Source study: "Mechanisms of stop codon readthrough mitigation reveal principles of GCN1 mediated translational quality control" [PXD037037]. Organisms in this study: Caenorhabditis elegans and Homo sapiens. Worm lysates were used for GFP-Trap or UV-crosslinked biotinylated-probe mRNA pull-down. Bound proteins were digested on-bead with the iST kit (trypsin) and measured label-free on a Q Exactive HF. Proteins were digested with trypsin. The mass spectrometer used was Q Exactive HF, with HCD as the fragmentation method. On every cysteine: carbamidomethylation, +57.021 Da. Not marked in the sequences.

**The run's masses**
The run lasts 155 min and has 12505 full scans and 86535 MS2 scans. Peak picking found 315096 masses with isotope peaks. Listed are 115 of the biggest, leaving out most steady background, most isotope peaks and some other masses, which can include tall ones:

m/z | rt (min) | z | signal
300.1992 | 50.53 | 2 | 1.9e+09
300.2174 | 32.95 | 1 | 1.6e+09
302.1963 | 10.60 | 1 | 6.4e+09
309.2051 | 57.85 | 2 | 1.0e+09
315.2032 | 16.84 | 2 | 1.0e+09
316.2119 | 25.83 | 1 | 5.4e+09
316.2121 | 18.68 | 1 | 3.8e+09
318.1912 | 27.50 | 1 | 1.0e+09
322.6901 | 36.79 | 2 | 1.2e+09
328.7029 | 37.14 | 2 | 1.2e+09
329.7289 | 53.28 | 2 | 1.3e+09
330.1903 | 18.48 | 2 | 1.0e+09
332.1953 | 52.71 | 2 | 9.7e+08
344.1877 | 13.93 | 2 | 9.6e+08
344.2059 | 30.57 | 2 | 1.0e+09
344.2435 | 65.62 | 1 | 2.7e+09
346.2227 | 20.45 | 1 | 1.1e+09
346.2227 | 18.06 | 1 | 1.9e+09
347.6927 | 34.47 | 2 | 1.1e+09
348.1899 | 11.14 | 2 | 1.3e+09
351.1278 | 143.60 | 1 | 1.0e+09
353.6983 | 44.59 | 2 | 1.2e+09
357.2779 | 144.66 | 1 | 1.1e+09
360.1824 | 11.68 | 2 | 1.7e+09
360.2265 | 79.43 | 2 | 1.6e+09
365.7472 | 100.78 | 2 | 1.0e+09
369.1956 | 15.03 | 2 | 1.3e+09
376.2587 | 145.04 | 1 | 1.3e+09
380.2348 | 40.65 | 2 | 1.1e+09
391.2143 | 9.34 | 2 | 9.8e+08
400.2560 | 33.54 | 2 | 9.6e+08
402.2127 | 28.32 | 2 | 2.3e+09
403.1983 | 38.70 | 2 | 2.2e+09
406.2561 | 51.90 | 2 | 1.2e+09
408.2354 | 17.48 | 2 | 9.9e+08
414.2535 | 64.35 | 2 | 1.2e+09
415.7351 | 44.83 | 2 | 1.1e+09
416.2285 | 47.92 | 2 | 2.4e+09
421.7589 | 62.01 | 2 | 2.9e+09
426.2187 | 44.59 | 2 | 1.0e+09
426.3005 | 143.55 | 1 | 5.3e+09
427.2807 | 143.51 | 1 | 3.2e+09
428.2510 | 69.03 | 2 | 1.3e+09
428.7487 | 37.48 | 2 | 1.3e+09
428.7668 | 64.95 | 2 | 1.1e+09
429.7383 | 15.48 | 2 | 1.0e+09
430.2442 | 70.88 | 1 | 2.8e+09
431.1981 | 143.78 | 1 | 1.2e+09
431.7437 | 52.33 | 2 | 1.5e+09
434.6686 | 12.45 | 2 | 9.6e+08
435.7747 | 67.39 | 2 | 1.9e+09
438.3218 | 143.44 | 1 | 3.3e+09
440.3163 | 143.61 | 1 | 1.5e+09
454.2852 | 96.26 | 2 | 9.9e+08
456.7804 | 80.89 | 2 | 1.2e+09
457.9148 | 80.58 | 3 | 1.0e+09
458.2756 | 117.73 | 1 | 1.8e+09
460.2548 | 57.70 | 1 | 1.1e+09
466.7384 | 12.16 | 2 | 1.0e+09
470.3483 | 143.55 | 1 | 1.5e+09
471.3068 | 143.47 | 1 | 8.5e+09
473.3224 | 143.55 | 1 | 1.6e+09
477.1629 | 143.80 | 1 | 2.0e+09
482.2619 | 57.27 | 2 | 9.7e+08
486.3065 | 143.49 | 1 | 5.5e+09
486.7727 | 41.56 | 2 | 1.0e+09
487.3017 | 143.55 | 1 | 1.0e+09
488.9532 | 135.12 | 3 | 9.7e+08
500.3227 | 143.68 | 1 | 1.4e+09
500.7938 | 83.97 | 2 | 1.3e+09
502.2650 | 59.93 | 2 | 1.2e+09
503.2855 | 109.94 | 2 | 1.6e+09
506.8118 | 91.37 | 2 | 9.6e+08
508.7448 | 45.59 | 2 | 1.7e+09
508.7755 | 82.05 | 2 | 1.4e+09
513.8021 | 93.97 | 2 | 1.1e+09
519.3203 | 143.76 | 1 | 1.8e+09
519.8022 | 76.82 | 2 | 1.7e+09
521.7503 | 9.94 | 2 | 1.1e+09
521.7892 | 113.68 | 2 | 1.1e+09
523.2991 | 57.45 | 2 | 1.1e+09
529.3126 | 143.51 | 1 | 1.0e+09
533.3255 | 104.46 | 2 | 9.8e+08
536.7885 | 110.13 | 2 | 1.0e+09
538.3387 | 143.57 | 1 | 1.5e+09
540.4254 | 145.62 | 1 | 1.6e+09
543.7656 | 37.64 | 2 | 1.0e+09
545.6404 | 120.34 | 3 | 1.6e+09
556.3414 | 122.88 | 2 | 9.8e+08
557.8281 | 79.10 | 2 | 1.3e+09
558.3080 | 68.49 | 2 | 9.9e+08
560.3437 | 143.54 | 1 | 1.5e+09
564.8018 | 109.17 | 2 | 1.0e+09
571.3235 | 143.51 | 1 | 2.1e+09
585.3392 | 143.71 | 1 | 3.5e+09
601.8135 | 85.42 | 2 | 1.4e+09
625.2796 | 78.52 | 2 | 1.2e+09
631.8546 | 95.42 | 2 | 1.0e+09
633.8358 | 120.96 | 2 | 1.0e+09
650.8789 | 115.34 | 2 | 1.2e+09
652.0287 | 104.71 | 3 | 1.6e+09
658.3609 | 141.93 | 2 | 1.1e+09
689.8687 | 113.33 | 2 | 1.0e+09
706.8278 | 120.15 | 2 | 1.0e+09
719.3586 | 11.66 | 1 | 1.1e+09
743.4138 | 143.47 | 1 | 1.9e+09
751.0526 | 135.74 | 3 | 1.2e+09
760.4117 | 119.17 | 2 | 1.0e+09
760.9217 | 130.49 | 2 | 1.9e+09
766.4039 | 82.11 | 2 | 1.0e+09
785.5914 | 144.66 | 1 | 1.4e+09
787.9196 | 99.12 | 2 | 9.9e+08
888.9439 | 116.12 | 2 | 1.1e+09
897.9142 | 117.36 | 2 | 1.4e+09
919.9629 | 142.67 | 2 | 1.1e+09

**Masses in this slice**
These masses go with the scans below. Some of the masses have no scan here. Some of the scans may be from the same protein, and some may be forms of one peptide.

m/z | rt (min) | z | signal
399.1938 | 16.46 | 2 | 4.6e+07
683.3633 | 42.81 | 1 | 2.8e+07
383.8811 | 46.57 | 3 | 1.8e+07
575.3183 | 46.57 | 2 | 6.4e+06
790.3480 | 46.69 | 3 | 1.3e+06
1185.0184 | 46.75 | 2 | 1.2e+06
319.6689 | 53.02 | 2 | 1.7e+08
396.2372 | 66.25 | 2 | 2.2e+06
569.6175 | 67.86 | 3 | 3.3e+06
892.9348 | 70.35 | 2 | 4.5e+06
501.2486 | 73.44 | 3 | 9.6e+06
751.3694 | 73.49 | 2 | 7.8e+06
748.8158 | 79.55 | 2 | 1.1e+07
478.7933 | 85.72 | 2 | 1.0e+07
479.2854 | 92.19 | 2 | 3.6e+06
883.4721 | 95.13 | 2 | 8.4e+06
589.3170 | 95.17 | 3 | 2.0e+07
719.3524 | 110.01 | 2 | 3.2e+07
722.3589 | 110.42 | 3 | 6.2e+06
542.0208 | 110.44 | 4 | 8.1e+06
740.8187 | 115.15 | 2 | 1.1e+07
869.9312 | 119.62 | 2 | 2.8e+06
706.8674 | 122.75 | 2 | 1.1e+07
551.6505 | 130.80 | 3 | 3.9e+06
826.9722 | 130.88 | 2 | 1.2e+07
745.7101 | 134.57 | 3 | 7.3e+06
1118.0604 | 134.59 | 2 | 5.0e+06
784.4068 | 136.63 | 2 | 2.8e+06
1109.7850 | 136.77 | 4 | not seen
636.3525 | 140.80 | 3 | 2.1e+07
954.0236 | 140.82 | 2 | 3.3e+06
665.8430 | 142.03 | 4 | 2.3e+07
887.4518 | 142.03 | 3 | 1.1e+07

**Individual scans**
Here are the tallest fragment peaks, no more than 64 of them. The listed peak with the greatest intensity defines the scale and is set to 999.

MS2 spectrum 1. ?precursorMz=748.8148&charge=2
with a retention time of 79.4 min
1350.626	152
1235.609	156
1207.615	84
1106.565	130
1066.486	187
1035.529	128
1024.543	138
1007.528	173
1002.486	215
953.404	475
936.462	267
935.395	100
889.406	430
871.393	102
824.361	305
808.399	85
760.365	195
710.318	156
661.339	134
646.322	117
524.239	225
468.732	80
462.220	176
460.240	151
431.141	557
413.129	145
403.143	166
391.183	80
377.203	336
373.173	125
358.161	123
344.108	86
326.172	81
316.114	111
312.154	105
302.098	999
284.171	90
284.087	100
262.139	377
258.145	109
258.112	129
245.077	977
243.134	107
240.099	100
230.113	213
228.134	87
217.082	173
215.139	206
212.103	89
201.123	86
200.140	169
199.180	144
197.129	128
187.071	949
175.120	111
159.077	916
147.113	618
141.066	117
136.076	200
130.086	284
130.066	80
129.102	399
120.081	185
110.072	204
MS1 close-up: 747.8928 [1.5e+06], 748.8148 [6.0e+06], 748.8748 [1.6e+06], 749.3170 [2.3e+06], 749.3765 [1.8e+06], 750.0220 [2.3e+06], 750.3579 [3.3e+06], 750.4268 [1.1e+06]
Putative peptide: DADEIENWM[Oxidation]TEK (confidence 99%)
Interpreted peaks: b3+ at 302.098 | DE internal at 245.077 | b2+ at 187.071 | a2+ at 159.077 | y1+ at 147.113 | b4+ at 431.141 | y7+ at 953.404 | y7-CH4SO+ at 889.406 | y1-H2O+ at 129.102 | y3+ at 377.203 | y6+ at 824.361 | y1-NH3+ at 130.086 | y4+ at 524.239 | y8-CH4SO+ at 1002.486 | EI-CO internal at 215.139 | y6-CH4SO+ at 760.365 | y8+ at 1066.486 | DE-CO internal at 217.082 | a4+ at 403.143 | y5+ at 710.318 | y4-CH4SO+ at 460.240 | b4-H2O+ at 413.129 | DEI internal at 358.161 | y5-CH4SO+ at 646.322 | ADE internal at 316.114 | y2-H2O+ at 258.145 | EI internal at 243.134 | y7-H2O+ at 935.395 | b3-H2O+ at 284.087

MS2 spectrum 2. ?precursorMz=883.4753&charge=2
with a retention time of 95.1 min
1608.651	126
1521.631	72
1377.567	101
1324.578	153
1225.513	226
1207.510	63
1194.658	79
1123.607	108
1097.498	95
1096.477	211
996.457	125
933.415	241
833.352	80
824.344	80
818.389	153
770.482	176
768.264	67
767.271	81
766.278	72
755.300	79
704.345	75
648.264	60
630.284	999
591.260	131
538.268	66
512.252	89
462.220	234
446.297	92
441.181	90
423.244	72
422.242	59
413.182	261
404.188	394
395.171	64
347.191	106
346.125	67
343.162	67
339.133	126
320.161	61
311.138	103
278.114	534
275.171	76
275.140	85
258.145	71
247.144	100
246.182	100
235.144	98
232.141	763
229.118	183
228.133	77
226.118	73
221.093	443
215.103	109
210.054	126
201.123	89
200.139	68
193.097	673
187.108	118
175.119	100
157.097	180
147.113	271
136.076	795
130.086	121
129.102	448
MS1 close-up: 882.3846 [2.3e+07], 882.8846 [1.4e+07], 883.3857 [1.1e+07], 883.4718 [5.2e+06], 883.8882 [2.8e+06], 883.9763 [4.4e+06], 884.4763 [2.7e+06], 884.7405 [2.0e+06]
Putative peptide: IDTELASHEPQVSLVK (confidence 90%)
Interpreted peaks: y1-H2O+ at 129.102 | y1+ at 147.113 | b2+ at 229.118 | y7+ at 770.482 | b9+ at 996.457 | y1-NH3+ at 130.086 | y10+ at 1123.607 | y2+ at 246.182 | y4+ at 446.297 | a2+ at 201.123 | y11+ at 1194.658 | b13++ at 704.345

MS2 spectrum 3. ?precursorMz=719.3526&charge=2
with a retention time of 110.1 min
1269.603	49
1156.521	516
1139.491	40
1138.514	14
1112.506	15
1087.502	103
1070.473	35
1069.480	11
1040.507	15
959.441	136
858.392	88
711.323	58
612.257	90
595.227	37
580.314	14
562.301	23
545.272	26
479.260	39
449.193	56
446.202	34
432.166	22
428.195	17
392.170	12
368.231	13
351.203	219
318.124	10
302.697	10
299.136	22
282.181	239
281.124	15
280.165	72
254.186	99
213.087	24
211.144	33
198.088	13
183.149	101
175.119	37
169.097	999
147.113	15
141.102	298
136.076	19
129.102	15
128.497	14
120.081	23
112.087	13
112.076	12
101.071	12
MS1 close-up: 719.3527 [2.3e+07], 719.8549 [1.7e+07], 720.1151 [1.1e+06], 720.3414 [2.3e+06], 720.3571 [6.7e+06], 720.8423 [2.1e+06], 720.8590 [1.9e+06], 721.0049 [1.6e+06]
Putative peptide: unassigned

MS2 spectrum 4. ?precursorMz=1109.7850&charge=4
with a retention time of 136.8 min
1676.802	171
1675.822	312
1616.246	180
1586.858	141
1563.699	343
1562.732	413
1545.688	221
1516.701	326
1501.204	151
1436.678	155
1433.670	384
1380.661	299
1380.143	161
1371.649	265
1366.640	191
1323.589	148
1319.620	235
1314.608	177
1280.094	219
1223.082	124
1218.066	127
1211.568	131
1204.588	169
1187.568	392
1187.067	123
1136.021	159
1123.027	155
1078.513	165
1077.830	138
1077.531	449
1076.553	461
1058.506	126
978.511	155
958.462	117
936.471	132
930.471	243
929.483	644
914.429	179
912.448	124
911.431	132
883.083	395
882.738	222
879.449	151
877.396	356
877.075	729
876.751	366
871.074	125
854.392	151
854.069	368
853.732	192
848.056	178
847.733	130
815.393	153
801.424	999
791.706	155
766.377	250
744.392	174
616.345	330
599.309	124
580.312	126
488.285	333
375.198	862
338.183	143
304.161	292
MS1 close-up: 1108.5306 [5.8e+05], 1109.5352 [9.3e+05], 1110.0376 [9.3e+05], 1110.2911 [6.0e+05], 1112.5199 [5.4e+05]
Putative peptide: HSLLEADIVAHQDRVGEMNEQADSLLENDQFQGQQIAER isolated at M+2 (confidence 98%)
Interpreted peaks: y7+ at 801.424 | y3+ at 375.198 | y8+ at 929.483 | y9+ at 1076.553 | y13+ at 1562.732 | y10-NH3+ at 1187.568 | y12+ at 1433.670 | b23+++ M+1 at 854.069 | y4+ at 488.285 | y5+ at 616.345 | y14+ at 1675.822 | y2+ at 304.161 | b25-NH3++ at 1371.649 | b7+ at 766.377 | y11+ at 1319.620 | b24+++ at 882.738 | y13-NH3+ at 1545.688 | b23++ at 1280.094 | b23+++ at 853.732 | y24-H2O++ at 1366.640 | y28-NH3++ at 1616.246 | b24-H2O++ at 1314.608 | y6+ at 744.392 | y10+ at 1204.588 | b25++ at 1380.143 | b21+++ at 791.706 | b9+ at 978.511 | b20++ at 1123.027 | b26++ at 1436.678 | b22+++ at 815.393 | b8+ at 879.449 | b27++ at 1501.204 | b24++ at 1323.589 | b3+ at 338.183 | b19++ at 1058.506 | b5+ at 580.312 | y5-NH3+ at 599.309 | y8-NH3+ at 912.448 | b21++ at 1187.067

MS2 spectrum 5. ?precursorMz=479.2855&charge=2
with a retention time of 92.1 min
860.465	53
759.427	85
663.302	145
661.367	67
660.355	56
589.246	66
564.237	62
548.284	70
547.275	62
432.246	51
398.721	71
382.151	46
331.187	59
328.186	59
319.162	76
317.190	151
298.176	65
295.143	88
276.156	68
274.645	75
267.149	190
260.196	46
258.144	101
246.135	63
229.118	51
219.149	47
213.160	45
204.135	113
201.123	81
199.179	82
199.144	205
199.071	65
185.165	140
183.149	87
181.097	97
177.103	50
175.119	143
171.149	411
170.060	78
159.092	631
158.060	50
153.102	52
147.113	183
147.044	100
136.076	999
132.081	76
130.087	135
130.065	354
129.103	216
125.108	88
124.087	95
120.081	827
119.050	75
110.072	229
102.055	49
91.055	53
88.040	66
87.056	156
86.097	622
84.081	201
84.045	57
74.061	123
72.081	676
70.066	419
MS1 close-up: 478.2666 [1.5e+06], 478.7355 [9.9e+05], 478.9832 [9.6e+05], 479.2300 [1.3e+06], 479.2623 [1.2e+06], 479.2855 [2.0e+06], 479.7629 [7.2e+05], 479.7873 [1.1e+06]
Putative peptide: VVVLDLN[Deamidated]GK (confidence 98%)
Interpreted peaks: imm. V at 72.081 | imm. L/I at 86.097 | a2+ at 171.149 | y1-H2O+ at 129.103 | b2+ at 199.144 | imm. K-NH3 at 84.081 | y1+ at 147.113 | y1-NH3+ at 130.087 | y2+ at 204.135 | y7+ at 759.427 | y3+ at 319.162 | imm. D at 88.040 | y5+ at 547.275 | VLD internal at 328.186 | y6+ at 660.355 | y4+ at 432.246

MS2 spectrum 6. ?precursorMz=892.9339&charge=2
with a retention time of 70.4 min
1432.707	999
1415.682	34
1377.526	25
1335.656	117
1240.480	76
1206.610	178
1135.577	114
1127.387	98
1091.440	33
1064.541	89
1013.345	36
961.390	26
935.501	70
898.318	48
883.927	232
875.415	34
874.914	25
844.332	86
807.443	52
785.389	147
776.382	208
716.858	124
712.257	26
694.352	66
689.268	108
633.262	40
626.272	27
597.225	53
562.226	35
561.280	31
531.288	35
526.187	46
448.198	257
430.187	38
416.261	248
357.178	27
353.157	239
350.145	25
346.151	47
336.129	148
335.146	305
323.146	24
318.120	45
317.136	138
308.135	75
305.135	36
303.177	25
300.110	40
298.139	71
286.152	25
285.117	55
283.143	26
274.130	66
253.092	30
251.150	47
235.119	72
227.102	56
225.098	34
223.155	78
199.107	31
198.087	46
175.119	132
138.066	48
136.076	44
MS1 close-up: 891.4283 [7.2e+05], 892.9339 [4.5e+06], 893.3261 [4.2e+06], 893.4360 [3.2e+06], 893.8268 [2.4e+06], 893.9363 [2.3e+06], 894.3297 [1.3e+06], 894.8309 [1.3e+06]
Putative peptide: QSHPEAAEQIYDLQR (confidence 99%)
Interpreted peaks: y12+ at 1432.707 | b3-H2O+ at 335.146 | y3+ at 416.261 | b3+ at 353.157 | prec-H2O++ at 883.927 | y13-H2O++ at 776.382 | y10+ at 1206.610 | b3-NH3+ at 336.129 | y13++ at 785.389 | y1+ at 175.119 | y12++ at 716.858 | y11+ at 1335.656 | y9+ at 1135.577 | y8+ at 1064.541 | HP internal at 235.119 | PEA internal at 298.139 | y7+ at 935.501 | y5+ at 694.352 | PE internal at 227.102 | y6+ at 807.443 | b2-H2O+ at 198.087 | imm. Y at 136.076 | b6-NH3+ at 633.262 | b5-NH3+ at 562.226 | y4+ at 531.288 | SH internal at 225.098 | y12-NH3+ at 1415.682 | PE-CO internal at 199.107 | DLQ internal at 357.178 | y2+ at 303.177 | y2-NH3+ at 286.152

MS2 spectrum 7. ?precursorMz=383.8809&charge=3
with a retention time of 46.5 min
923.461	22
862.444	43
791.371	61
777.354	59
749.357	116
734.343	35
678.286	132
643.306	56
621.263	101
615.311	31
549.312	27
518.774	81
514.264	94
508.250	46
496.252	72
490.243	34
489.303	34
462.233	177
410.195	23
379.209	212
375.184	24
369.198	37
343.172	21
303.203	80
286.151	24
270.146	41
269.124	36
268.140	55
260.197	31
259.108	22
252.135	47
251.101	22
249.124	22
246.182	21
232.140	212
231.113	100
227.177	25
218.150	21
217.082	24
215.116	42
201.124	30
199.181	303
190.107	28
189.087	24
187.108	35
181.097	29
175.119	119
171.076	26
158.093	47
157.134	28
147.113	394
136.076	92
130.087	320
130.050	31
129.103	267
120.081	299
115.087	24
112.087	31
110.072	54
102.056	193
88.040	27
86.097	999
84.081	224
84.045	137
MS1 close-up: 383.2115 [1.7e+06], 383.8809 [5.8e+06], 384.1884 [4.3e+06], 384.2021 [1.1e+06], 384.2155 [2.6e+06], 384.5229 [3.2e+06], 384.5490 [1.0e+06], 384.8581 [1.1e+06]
Putative peptide: LIADRYDGVK (confidence 99%)
Interpreted peaks: imm. L/I at 86.097 | y1+ at 147.113 | y1-NH3+ at 130.087 | a2+ at 199.181 | y1-H2O+ at 129.103 | imm. K-NH3 at 84.081 | y8++ at 462.233 | imm. Y at 136.076 | y9++ at 518.774 | y3+ at 303.203 | y6++ at 369.198 | imm. R-NH3 at 112.087 | imm. D at 88.040 | b2+ at 227.177 | y8+ at 923.461 | y2+ at 246.182 | ADR internal at 343.172
Likely also present: ERIDEEFGR [z=3] - y1+ at 175.119 | y2+ at 232.140 | b2+ at 286.151 | y3+ at 379.209 | y4+ at 508.250 | b4+ at 514.264 | b5+ at 643.306

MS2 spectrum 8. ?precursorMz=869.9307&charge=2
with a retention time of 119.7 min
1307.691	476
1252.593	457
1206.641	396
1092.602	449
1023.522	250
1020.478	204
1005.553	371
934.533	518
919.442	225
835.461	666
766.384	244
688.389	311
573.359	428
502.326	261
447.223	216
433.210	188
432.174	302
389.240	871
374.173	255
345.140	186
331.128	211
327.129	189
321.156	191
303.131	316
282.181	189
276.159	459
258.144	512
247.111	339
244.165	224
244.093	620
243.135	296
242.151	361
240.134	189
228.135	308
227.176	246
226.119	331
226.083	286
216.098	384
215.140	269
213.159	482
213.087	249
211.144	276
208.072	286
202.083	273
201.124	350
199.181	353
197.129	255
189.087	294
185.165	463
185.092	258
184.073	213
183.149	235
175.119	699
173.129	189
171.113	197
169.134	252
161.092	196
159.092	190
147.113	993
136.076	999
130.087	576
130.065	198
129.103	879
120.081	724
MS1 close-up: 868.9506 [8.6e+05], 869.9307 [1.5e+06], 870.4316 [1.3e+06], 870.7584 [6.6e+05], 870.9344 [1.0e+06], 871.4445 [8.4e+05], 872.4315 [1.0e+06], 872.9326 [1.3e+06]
Putative peptide: TSNETNSAVFDAIIEK (confidence 99%)
Interpreted peaks: y1+ at 147.113 | y1-H2O+ at 129.103 | y3+ at 389.240 | imm. F at 120.081 | y7+ at 835.461 | y1-NH3+ at 130.087 | y8+ at 934.533 | y2-H2O+ at 258.144 | y12+ at 1307.691 | y2+ at 276.159 | y10+ at 1092.602 | y5+ at 573.359 | y11+ at 1206.641 | y9+ at 1005.553 | b3+ at 303.131 | y6+ at 688.389 | b4+ at 432.174 | b2+ at 189.087 | y4+ at 502.326 | FDAI internal at 447.223 | SNE internal at 331.128 | a2+ at 161.092 | NET-H2O internal at 327.129 | AVFD internal at 433.210 | NET internal at 345.140

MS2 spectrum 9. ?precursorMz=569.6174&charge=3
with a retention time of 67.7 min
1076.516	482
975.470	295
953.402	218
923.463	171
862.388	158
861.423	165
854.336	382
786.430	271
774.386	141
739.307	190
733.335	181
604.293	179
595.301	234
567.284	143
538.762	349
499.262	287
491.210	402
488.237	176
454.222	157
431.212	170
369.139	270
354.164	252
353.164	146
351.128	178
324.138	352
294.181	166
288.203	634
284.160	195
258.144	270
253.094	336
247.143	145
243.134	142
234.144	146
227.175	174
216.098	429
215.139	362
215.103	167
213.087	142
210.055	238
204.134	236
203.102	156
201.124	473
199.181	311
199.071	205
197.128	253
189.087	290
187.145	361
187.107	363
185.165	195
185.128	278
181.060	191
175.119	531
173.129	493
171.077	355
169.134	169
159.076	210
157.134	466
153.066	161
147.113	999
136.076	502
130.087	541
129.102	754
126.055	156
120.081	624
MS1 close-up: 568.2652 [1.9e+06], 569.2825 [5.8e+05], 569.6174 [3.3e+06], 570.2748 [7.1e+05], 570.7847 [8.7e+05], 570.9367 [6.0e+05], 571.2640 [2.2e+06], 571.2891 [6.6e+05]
Putative peptide: ESTSLITNSFQHQSK (confidence 99%)
Interpreted peaks: y1+ at 147.113 | y1-H2O+ at 129.102 | imm. F at 120.081 | y1-NH3+ at 130.087 | y9+ at 1076.516 | y9++ at 538.762 | y8+ at 975.470 | a2+ at 189.087 | y4+ at 499.262 | y10++ at 595.301 | b2-H2O+ at 199.071 | y8++ at 488.237 | y7++ at 431.212 | y7+ at 861.423 | y2+ at 234.144 | y6+ at 774.386

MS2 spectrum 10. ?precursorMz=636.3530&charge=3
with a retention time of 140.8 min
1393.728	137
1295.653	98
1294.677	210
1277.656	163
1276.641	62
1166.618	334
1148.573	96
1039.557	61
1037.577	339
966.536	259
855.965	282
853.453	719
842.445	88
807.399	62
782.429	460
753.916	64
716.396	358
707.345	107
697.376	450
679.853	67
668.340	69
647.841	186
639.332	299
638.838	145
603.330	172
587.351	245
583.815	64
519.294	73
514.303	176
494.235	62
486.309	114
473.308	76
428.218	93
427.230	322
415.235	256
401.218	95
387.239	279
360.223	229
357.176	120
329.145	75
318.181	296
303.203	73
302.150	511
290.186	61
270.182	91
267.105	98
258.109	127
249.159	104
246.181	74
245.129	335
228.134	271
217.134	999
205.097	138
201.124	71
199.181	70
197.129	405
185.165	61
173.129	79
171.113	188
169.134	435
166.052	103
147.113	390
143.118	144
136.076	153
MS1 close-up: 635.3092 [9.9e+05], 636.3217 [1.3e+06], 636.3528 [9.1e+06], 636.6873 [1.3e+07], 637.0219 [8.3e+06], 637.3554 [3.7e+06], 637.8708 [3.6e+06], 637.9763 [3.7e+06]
Putative peptide: VPFGIVQEAIHENLGGVK (confidence 99%)
Interpreted peaks: PF-CO internal at 217.134 | y8+ at 853.453 | PFG internal at 302.150 | y15++ at 782.429 | y13++ at 697.376 | a2+ at 169.134 | b2+ at 197.129 | y1+ at 147.113 | y7+ at 716.396 | y10+ at 1037.577 | PF internal at 245.129 | y11+ at 1166.618 | y8++ at 427.230 | y12-NH3++ at 639.332 | FGI internal at 318.181 | y16++ at 855.965 | VQ internal at 228.134 | y9+ at 966.536 | PFGI internal at 415.235 | y6+ at 587.351 | y4+ at 360.223 | y12+ at 1294.677 | GI internal at 171.113 | y12++ at 647.841 | b5+ at 514.303 | y17+++ at 603.330 | y12-NH3+ at 1277.656 | y12-H2O++ at 638.838 | GI-CO internal at 143.118 | FG internal at 205.097 | QE internal at 258.109 | VQE internal at 357.176 | a5+ at 486.309 | b4+ at 401.218 | GIV internal at 270.182 | y5+ at 473.308 | QEA internal at 329.145 | y2+ at 246.181 | y3+ at 303.203 | y10++ at 519.294 | y14++ at 753.916 | y11++ at 583.815 | IHEN internal at 494.235

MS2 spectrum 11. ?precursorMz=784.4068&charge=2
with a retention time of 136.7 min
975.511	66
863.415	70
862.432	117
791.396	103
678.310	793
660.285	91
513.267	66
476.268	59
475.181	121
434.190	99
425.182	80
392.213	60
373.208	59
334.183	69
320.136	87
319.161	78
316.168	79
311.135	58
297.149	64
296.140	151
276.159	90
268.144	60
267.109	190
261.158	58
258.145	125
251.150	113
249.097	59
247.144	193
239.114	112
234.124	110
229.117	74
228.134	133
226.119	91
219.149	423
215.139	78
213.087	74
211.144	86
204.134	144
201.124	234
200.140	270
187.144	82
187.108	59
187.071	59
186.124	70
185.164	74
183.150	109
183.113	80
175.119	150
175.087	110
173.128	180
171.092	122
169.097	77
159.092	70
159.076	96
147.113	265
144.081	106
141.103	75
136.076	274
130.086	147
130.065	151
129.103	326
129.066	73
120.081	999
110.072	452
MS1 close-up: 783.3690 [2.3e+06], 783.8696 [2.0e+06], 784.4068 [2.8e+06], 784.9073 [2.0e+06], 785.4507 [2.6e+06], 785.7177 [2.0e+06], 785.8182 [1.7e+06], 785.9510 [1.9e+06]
Putative peptide: FVSASTIAIPFDDGK (confidence 99%)
Interpreted peaks: imm. F at 120.081 | y6+ at 678.310 | a2+ at 219.149 | y1-H2O+ at 129.103 | y1+ at 147.113 | b2+ at 247.144 | y1-NH3+ at 130.086 | y2+ at 204.134 | VSA internal at 258.145 | PFDD internal at 475.181 | y8+ at 862.432 | y7+ at 791.396 | y4+ at 434.190 | b3-H2O+ at 316.168 | y3+ at 319.161 | y2-H2O+ at 186.124 | y9+ at 975.511 | y2-NH3+ at 187.108 | ASTI internal at 373.208

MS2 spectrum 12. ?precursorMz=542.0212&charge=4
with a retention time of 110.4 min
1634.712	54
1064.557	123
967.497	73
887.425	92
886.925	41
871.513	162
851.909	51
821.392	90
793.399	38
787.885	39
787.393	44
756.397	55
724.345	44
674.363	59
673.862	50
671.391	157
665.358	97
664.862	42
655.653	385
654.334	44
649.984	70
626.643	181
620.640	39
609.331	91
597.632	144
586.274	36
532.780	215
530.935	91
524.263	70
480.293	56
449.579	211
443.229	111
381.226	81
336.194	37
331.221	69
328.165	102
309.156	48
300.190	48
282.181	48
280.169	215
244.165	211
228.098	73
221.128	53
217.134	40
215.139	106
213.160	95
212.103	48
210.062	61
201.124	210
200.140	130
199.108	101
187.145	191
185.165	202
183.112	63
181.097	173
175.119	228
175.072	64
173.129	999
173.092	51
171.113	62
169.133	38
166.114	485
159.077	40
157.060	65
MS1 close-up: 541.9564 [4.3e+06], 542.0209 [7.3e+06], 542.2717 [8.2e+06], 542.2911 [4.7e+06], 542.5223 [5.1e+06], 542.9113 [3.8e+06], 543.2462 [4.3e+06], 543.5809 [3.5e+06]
Putative peptide: SLSSAEEDFRQLQDLDRR (confidence 99%)
Interpreted peaks: a2+ at 173.129 | y2++ at 166.114 | y16+++ at 655.653 | y1+ at 175.119 | y4++ at 280.169 | y10+++ at 449.579 | b2+ at 201.124 | y15+++ at 626.643 | y14+++ at 597.632 | y10-NH3++ at 665.358 | y14-NH3++ at 887.425 | y12+++ at 530.935 | y2+ at 331.221 | SS-H2O internal at 157.060 | SS internal at 175.072 | b2-H2O+ at 183.112 | y5+ at 674.363 | b15-NH3++ at 851.909 | y10++ at 673.862 | y12-NH3++ at 787.393 | y10-H2O++ at 664.862 | SA internal at 159.077

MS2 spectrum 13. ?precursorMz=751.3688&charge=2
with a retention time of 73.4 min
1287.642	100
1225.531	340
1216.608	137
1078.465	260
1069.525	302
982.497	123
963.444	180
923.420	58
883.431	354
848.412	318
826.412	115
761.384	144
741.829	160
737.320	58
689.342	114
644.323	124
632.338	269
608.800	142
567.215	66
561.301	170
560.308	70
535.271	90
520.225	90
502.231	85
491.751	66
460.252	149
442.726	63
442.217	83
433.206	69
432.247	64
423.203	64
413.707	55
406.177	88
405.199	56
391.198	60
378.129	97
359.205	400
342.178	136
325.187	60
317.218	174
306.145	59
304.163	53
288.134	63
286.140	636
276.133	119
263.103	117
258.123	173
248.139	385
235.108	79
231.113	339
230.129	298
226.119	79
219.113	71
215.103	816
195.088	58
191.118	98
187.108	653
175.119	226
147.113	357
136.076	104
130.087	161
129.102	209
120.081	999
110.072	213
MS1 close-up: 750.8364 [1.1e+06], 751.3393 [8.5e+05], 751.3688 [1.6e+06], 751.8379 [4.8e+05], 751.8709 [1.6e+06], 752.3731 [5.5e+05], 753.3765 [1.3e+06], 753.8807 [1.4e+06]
Putative peptide: DVAFSVGHEQDGIK (confidence 99%)
Interpreted peaks: imm. F at 120.081 | b2+ at 215.103 | a2+ at 187.108 | b3+ at 286.140 | y1+ at 147.113 | y8+ at 883.431 | b12-NH3+ at 1225.531 | y10+ at 1069.525 | imm. H at 110.072 | y1-H2O+ at 129.102 | y3+ at 317.218 | y1-NH3+ at 130.087 | y11++ at 608.800 | y11+ at 1216.608 | y12++ at 644.323 | y9+ at 982.497 | y7+ at 826.412 | y6+ at 689.342 | y12+ at 1287.642 | AF-CO internal at 191.118 | y10++ at 535.271 | b5-H2O+ at 502.231 | y8++ at 442.217 | FS internal at 235.108 | AF internal at 219.113 | y5+ at 560.308 | b4+ at 433.206 | y9++ at 491.751 | y4+ at 432.247 | AFS-H2O internal at 288.134 | FSVG internal at 391.198 | AFS internal at 306.145 | GH internal at 195.088 | y7-NH3++ at 405.199 | y7++ at 413.707

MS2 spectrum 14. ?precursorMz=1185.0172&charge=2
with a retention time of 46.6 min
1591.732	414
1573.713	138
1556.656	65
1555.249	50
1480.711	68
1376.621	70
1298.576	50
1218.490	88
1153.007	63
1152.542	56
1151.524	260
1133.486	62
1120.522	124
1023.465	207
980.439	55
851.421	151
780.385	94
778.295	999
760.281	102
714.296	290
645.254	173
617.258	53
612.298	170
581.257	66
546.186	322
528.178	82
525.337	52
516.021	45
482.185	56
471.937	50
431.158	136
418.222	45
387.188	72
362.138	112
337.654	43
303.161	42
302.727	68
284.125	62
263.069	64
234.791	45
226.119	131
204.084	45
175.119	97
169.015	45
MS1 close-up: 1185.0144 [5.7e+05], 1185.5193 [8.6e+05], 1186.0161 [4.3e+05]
Putative peptide: KEEPQPAAGDQPQSQPGEM[Oxidation]DVD (confidence 90%)
Interpreted peaks: y7+ at 778.295 | b15+ at 1591.732 | PGEM[Oxidation]D internal at 546.186 | y7-CH4SO+ at 714.296 | b11+ at 1151.524 | b10+ at 1023.465 | PGEM[Oxidation]DV internal at 645.254 | b5+ at 612.298 | b8+ at 851.421 | b15-H2O+ at 1573.713 | PGEM[Oxidation] internal at 431.158 | PQ internal at 226.119 | M[Oxidation]DV internal at 362.138 | y7-H2O+ at 760.281 | b7+ at 780.385 | y11+ at 1218.490 | b3+ at 387.188 | b13+ at 1376.621 | M[Oxidation]D internal at 263.069 | prec-CH4SO++ at 1153.007 | PGE internal at 284.125

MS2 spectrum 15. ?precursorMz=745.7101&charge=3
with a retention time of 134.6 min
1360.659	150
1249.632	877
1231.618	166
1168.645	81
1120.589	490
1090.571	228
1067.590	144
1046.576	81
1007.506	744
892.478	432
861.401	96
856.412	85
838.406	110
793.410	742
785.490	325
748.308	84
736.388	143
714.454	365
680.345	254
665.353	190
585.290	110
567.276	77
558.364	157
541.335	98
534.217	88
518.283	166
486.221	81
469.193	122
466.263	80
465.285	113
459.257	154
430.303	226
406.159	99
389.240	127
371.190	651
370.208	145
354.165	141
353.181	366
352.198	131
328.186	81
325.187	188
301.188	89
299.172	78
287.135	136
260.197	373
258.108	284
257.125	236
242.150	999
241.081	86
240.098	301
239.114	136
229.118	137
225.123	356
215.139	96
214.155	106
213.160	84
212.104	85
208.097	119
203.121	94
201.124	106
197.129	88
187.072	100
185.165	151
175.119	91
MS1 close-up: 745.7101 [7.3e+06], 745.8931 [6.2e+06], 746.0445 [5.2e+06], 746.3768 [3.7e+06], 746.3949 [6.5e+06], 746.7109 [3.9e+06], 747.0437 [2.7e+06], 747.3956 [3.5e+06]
Putative peptide: QQILGSDNFGENM[Oxidation]AGVQGLLK (confidence 90%)
Interpreted peaks: y2+ at 260.197 | b3-NH3+ at 353.181 | y7+ at 714.454 | y8+ at 785.490 | b2-NH3+ at 240.098 | b2+ at 257.125 | y4+ at 430.303 | y5+ at 558.364 | b3+ at 370.208 | b2-H2O+ at 239.114 | b3-H2O+ at 352.198 | b4-H2O+ at 465.285 | b8-H2O+ at 838.406 | y5-NH3+ at 541.335 | b8+ at 856.412 | y10+ at 1046.576 | b4-NH3+ at 466.263 | QGL internal at 299.172
Likely also present: IQEIDVGAFEELK [z=2] - b2+ at 242.150 | b3+ at 371.190 | y3+ at 389.240 | y4+ at 518.283 | y5+ at 665.353 | y6+ at 736.388 | y7+ at 793.410 | y8+ at 892.478 | y9+ at 1007.506 | y10+ at 1120.589 | y11+ at 1249.632

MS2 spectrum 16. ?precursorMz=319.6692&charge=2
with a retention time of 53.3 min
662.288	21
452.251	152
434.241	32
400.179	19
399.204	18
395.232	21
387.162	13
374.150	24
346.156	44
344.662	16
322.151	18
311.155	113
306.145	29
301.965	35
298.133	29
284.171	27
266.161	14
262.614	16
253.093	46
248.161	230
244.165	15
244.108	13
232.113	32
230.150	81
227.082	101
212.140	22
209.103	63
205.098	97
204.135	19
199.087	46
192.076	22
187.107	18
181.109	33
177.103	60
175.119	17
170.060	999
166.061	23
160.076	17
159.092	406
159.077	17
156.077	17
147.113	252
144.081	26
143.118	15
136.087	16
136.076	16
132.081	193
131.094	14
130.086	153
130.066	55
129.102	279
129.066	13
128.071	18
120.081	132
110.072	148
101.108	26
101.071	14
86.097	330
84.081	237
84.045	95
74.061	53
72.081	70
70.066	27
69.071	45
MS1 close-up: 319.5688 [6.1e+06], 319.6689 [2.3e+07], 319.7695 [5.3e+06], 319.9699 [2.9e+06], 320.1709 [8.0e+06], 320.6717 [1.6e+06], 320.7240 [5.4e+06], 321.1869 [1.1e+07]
Putative peptide: unidentified

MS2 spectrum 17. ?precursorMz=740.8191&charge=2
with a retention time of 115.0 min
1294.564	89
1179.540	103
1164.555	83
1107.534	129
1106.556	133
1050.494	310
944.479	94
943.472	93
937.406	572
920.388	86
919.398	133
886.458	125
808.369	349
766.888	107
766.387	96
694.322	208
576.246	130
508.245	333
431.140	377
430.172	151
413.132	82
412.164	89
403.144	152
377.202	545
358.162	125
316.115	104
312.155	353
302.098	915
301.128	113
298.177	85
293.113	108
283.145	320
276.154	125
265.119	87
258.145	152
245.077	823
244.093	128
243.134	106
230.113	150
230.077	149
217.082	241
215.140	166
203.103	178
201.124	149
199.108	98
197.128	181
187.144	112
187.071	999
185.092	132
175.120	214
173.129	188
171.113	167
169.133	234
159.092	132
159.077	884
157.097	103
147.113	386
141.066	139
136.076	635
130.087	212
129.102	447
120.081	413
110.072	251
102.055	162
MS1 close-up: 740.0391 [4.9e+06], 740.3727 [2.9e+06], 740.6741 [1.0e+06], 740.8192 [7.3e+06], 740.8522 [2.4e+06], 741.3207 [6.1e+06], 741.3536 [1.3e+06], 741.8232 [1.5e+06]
Against scan 1, this peptide measures about 15.99 Da lighter. Recurring here: scan 1's b2+, b3+, b4+, y1+ and y3+. Shifted by that mass: scan 1's y4+ to 508.245, y5+ to 694.322, y6+ to 808.369, y7+ to 937.406, y8+ to 1050.494.
Putative peptide: DADEIENWMTEK (confidence 99%)
Interpreted peaks: b2+ at 187.071 | b3+ at 302.098 | a2+ at 159.077 | DE internal at 245.077 | y7+ at 937.406 | y3+ at 377.202 | y1-H2O+ at 129.102 | y1+ at 147.113 | b4+ at 431.140 | y6+ at 808.369 | y4+ at 508.245 | y8+ at 1050.494 | DE-CO internal at 217.082 | y1-NH3+ at 130.087 | y5+ at 694.322 | EI-CO internal at 215.140 | imm. E at 102.055 | a4+ at 403.144 | y2-H2O+ at 258.145 | ENW internal at 430.172 | y7-H2O+ at 919.398 | imm. W at 159.092 | EN internal at 244.093 | DEI internal at 358.162 | y2+ at 276.154 | NW internal at 301.128 | EI internal at 243.134 | ADE internal at 316.115 | y9+ at 1179.540 | y10+ at 1294.564 | ENW-H2O internal at 412.164 | y7-NH3+ at 920.388 | b4-H2O+ at 413.132

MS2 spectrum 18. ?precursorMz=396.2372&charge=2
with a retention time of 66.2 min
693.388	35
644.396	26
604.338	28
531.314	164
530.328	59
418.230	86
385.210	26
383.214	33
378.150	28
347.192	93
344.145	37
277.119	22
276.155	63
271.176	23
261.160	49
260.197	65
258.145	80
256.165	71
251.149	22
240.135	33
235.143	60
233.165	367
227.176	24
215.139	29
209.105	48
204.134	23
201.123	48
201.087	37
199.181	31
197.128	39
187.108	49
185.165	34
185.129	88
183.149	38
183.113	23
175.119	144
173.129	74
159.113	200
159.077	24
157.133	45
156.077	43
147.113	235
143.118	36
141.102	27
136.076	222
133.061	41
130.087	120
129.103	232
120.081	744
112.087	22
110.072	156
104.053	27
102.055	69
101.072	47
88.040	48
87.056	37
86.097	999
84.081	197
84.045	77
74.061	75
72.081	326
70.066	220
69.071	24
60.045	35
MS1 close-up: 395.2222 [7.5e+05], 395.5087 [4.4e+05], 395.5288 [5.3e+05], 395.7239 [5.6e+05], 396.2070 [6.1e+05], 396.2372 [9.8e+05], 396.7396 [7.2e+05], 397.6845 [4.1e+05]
Putative peptide: FILAAEK (confidence 95%)
Interpreted peaks: imm. L/I at 86.097 | imm. F at 120.081 | a2+ at 233.165 | y1+ at 147.113 | y1-H2O+ at 129.103 | imm. K-NH3 at 84.081 | y5+ at 531.314 | y1-NH3+ at 130.087 | y3+ at 347.192 | LA internal at 185.129 | y4+ at 418.230 | y2-H2O+ at 258.145 | imm. E-H2O at 84.045 | LAA internal at 256.165 | imm. E at 102.055 | y2+ at 276.155 | b2+ at 261.160 | LA-CO internal at 157.133 | AE internal at 201.087 | IL-CO internal at 199.181 | LAAE internal at 385.210 | y6+ at 644.396 | IL internal at 227.176

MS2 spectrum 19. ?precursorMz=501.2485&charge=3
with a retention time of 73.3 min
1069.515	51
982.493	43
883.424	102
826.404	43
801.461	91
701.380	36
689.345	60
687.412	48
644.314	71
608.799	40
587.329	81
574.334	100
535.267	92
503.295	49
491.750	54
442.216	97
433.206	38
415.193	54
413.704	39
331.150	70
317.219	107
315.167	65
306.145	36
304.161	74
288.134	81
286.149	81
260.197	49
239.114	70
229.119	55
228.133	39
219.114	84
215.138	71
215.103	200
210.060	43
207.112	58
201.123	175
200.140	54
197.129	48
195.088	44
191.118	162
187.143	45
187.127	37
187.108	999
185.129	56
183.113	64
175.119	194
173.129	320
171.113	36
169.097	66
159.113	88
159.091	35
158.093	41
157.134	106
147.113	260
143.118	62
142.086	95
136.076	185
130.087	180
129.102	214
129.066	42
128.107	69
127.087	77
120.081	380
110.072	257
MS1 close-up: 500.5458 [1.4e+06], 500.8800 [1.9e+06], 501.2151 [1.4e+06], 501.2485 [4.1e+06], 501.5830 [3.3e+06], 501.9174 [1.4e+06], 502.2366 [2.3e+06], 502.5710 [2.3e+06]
Same neutral mass as scan 13, in a different charge state and at about the same time. Recurring here: that scan's y8+, y8++, y9+, y9++, y10+, y10++, y11++ and y12++.
Putative peptide: DVAFSVGHEQDGIK (confidence 99%)
Interpreted peaks: a2+ at 187.108 | imm. F at 120.081 | y1+ at 147.113 | imm. H at 110.072 | y1-H2O+ at 129.102 | b2+ at 215.103 | y1-NH3+ at 130.087 | AF-CO internal at 191.118 | y3+ at 317.219 | y8+ at 883.424 | y8++ at 442.216 | y10++ at 535.267 | y3++ at 159.113 | AF internal at 219.114 | AFS-H2O internal at 288.134 | y12++ at 644.314 | VA-CO internal at 143.118 | y6+ at 689.345 | b4-H2O+ at 415.193 | y9++ at 491.750 | y10+ at 1069.515 | y2+ at 260.197 | GH internal at 195.088 | y9+ at 982.493 | y7+ at 826.404 | y11++ at 608.799 | y7++ at 413.704 | b4+ at 433.206 | VA internal at 171.113 | AFS internal at 306.145

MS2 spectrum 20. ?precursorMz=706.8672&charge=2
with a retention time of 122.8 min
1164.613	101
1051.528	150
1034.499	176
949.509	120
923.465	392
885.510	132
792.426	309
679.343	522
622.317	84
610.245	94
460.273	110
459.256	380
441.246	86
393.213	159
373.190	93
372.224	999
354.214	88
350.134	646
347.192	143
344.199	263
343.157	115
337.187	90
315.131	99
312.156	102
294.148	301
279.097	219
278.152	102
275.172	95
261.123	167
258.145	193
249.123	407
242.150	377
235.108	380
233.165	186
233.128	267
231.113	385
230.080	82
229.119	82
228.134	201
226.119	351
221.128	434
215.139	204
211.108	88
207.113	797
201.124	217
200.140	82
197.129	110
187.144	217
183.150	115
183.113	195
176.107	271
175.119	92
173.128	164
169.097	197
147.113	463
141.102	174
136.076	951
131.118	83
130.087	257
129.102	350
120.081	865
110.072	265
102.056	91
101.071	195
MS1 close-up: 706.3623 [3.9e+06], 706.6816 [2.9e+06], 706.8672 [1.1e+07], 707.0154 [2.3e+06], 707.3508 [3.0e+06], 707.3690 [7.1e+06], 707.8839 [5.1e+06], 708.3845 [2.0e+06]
Putative peptide: FTIQMIGYSPQK (confidence 99%)
Interpreted peaks: y3+ at 372.224 | imm. Y at 136.076 | imm. F at 120.081 | y6+ at 679.343 | y1+ at 147.113 | a2+ at 221.128 | b2+ at 249.123 | y8+ at 923.465 | b2-H2O+ at 231.113 | y4+ at 459.256 | IQ internal at 242.150 | PQ internal at 226.119 | y1-H2O+ at 129.102 | y7+ at 792.426 | b3-H2O+ at 344.199 | y1-NH3+ at 130.087 | TI-CO internal at 187.144 | TI internal at 215.139 | imm. Q at 101.071 | y2-NH3+ at 258.145 | y9-NH3+ at 1034.499 | y9+ at 1051.528 | TI-H2O internal at 197.129 | y10+ at 1164.613 | y2+ at 275.172 | IQM internal at 373.190 | y3-H2O+ at 354.214 | y4-H2O+ at 441.246 | y5+ at 622.317

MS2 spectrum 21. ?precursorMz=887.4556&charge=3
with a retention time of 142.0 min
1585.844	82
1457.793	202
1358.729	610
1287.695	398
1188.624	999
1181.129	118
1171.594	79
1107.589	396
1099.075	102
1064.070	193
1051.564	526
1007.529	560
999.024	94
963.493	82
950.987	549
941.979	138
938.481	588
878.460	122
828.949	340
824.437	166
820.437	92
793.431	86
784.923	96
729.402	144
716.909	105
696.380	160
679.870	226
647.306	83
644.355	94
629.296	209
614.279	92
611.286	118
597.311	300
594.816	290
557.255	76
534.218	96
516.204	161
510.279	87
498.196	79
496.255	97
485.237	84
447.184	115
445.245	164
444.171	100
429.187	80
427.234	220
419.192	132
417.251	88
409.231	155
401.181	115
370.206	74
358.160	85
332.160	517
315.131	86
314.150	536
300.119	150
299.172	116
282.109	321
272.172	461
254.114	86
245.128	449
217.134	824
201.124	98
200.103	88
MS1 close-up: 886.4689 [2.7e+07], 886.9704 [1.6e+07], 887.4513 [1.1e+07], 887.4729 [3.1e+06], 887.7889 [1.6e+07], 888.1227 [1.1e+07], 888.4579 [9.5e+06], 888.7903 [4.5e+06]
Putative peptide: DSPFSLLEDAQVAVHLNQVSTHPR (confidence 99%)
Interpreted peaks: y10+ at 1188.624 | PF-CO internal at 217.134 | y12+ at 1358.729 | y8+ at 938.481 | y18++ at 1007.529 | y17++ at 950.987 | SPF-H2O internal at 314.150 | y9+ at 1051.564 | SPF internal at 332.160 | y2+ at 272.172 | PF internal at 245.128 | y11+ at 1287.695 | y20++ at 1107.589 | y15++ at 828.949 | b3-H2O+ at 282.109 | y5+ at 597.311 | y10++ at 594.816 | y12++ at 679.870 | b6-H2O+ at 629.296 | y13+ at 1457.793 | y19++ at 1064.070 | y7+ at 824.437 | PFSL internal at 445.245 | b5-H2O+ at 516.204 | y6+ at 696.380 | y3+ at 409.231 | b3+ at 300.119 | y13++ at 729.402 | y17-H2O++ at 941.979 | a4+ at 419.192 | y21++ at 1181.129 | AQV internal at 299.172 | b4+ at 447.184 | y20-NH3++ at 1099.075 | EDAQ internal at 444.171 | SL internal at 201.124 | b5+ at 534.218 | y14-NH3++ at 784.923 | y11++ at 644.355 | y15-NH3++ at 820.437 | AQ internal at 200.103 | y4+ at 510.279 | DAQ internal at 315.131 | y14++ at 793.431 | LED internal at 358.160 | b6+ at 647.306 | y14+ at 1585.844 | y10-NH3+ at 1171.594 | AQVA internal at 370.206

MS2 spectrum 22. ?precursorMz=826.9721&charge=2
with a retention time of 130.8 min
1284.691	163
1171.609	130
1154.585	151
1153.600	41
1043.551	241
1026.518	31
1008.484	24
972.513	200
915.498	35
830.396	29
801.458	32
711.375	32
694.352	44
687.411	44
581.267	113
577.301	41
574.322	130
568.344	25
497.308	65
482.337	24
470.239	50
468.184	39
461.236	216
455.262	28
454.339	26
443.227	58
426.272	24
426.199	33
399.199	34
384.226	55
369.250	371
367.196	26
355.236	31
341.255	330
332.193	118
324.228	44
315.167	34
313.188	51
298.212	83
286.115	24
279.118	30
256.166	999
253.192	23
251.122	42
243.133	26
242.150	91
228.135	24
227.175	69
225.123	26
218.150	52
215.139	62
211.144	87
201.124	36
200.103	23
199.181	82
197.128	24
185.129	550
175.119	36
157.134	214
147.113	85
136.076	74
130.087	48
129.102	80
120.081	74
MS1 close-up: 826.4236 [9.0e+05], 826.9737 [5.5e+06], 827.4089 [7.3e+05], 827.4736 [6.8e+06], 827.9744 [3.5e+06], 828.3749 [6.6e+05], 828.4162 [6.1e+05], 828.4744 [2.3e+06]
Putative peptide: IAAIIQAGNNLIENAK (confidence 99%)
Interpreted peaks: b3+ at 256.166 | b2+ at 185.129 | b4+ at 369.250 | a4+ at 341.255 | y10+ at 1043.551 | y4+ at 461.236 | a2+ at 157.134 | y9+ at 972.513 | y12+ at 1284.691 | y11-NH3+ at 1154.585 | y11+ at 1171.609 | y5+ at 574.322 | y3+ at 332.193 | IQ internal at 242.150 | y1+ at 147.113 | AII internal at 298.212 | II-CO internal at 199.181 | y1-H2O+ at 129.102 | II internal at 227.175 | IE-CO internal at 215.139 | y4-H2O+ at 443.227 | y2+ at 218.150 | IQA internal at 313.188 | y1-NH3+ at 130.087 | y6+ at 687.411 | y11-H2O++ at 577.301 | y11-H2O+ at 1153.600 | y2-NH3+ at 201.124 | y8+ at 915.498 | y3-NH3+ at 315.167 | GNNL internal at 399.199 | y10-NH3+ at 1026.518 | IIQ internal at 355.236 | NNLI internal at 455.262 | IE-H2O internal at 225.123 | a5+ at 454.339 | IE internal at 243.133 | AIIQ internal at 426.272 | GNN internal at 286.115 | b5+ at 482.337 | NL internal at 228.135 | QA internal at 200.103

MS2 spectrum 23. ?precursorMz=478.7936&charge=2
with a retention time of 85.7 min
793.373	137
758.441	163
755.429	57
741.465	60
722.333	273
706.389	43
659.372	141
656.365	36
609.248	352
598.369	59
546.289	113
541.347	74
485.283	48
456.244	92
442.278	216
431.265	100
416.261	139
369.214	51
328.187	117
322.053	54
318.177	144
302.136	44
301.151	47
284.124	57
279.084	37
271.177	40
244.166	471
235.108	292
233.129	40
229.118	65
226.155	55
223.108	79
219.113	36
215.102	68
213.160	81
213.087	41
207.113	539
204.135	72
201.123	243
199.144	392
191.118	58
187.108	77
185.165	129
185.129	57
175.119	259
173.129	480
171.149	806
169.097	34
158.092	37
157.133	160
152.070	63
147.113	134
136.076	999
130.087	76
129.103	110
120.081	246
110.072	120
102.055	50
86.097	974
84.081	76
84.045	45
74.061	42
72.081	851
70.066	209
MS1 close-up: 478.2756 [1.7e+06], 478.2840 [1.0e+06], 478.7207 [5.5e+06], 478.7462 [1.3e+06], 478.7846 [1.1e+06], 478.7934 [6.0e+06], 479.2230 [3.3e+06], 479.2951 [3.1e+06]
Relative to scan 5, this peptide measures about 0.98 Da lighter. The peaks in common include scan 5's b2+, y1+ and y2+. Moved by the same mass: that scan's y3+ to 318.177, y4+ to 431.265, y5+ to 546.289, y6+ to 659.372, y7+ to 758.441.
Putative peptide: VVVLDLNGK (confidence 99%)
Interpreted peaks: imm. L/I at 86.097 | imm. V at 72.081 | a2+ at 171.149 | b2+ at 199.144 | y7+ at 758.441 | y3+ at 318.177 | y6+ at 659.372 | y1+ at 147.113 | VLD internal at 328.187 | y5+ at 546.289 | y1-H2O+ at 129.103 | y4+ at 431.265 | LDLN internal at 456.244 | y2-NH3+ at 187.108 | imm. K-NH3 at 84.081 | y1-NH3+ at 130.087 | y2+ at 204.135 | y3-NH3+ at 301.151

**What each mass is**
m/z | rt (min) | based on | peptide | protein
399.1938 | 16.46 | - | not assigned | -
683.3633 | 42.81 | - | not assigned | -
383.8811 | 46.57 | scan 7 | LIADRYDGVK | spc-1
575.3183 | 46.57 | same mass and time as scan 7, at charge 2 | LIADRYDGVK | spc-1
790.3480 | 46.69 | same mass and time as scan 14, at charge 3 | KEEPQPAAGDQPQSQPGEM[Oxidation]DVD | hsp-110
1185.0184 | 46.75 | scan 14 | KEEPQPAAGDQPQSQPGEM[Oxidation]DVD | hsp-110
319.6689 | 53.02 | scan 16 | not assigned | -
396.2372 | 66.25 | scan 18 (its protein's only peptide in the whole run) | FILAAEK | lat-1 (rests on one peptide)
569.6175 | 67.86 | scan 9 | ESTSLITNSFQHQSK | npp-15
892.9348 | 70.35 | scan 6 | QSHPEAAEQIYDLQR | spc-1
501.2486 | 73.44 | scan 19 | DVAFSVGHEQDGIK | pamn-1
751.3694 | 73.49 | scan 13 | DVAFSVGHEQDGIK | pamn-1
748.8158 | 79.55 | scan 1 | DADEIENWM[Oxidation]TEK | spc-1
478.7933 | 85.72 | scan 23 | VVVLDLNGK | pamn-1
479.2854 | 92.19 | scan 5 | VVVLDLN[Deamidated]GK | pamn-1
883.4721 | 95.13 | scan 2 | IDTELASHEPQVSLVK | spc-1
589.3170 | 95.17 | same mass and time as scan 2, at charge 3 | IDTELASHEPQVSLVK | spc-1
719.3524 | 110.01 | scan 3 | not assigned | -
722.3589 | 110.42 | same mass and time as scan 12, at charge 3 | SLSSAEEDFRQLQDLDRR | spc-1
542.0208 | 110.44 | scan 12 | SLSSAEEDFRQLQDLDRR | spc-1
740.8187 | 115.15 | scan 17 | DADEIENWMTEK | spc-1
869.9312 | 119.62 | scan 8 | TSNETNSAVFDAIIEK | npp-15
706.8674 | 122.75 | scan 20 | FTIQMIGYSPQK | pamn-1
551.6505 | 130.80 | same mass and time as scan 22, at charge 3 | IAAIIQAGNNLIENAK | spc-1
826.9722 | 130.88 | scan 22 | IAAIIQAGNNLIENAK | spc-1
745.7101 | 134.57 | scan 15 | QQILGSDNFGENM[Oxidation]AGVQGLLK | spc-1
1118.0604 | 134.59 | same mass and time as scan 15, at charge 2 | QQILGSDNFGENM[Oxidation]AGVQGLLK | spc-1
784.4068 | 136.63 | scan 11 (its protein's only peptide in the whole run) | FVSASTIAIPFDDGK | poml-2 (rests on one peptide)
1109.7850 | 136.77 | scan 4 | HSLLEADIVAHQDRVGEMNEQADSLLENDQFQGQQIAER isolated at M+2 | spc-1
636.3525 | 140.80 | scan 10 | VPFGIVQEAIHENLGGVK | pamn-1
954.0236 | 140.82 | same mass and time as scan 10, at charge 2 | VPFGIVQEAIHENLGGVK | pamn-1
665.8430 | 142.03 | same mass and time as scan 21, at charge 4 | DSPFSLLEDAQVAVHLNQVSTHPR | pas-6
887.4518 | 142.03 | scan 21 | DSPFSLLEDAQVAVHLNQVSTHPR | pas-6

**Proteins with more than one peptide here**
- Scans 1, 2, 4, 6, 7, 12, 15, 17 and 22: 8 peptides of Spectrin alpha chain (spc-1, G4S034). These scans cover residues 1260-1274, 1516-1527, 1563-1578, 1657-1695, 1698-1707, 1766-1781, 1850-1870 and 2099-2116 of its 2427 residues.
- Scans 5, 10, 13, 19, 20 and 23: 4 peptides of Probable peptidyl-glycine alpha-amidating monooxygenase pamn-1 (pamn-1, P83388). These scans cover residues 35-46, 122-135, 339-356 and 501-509 of its 663 residues.
- Scans 8 and 9: 2 peptides of Nuclear pore complex protein 15 (npp-15, P34343). These scans cover residues 211-225 and 601-616 of its 1129 residues.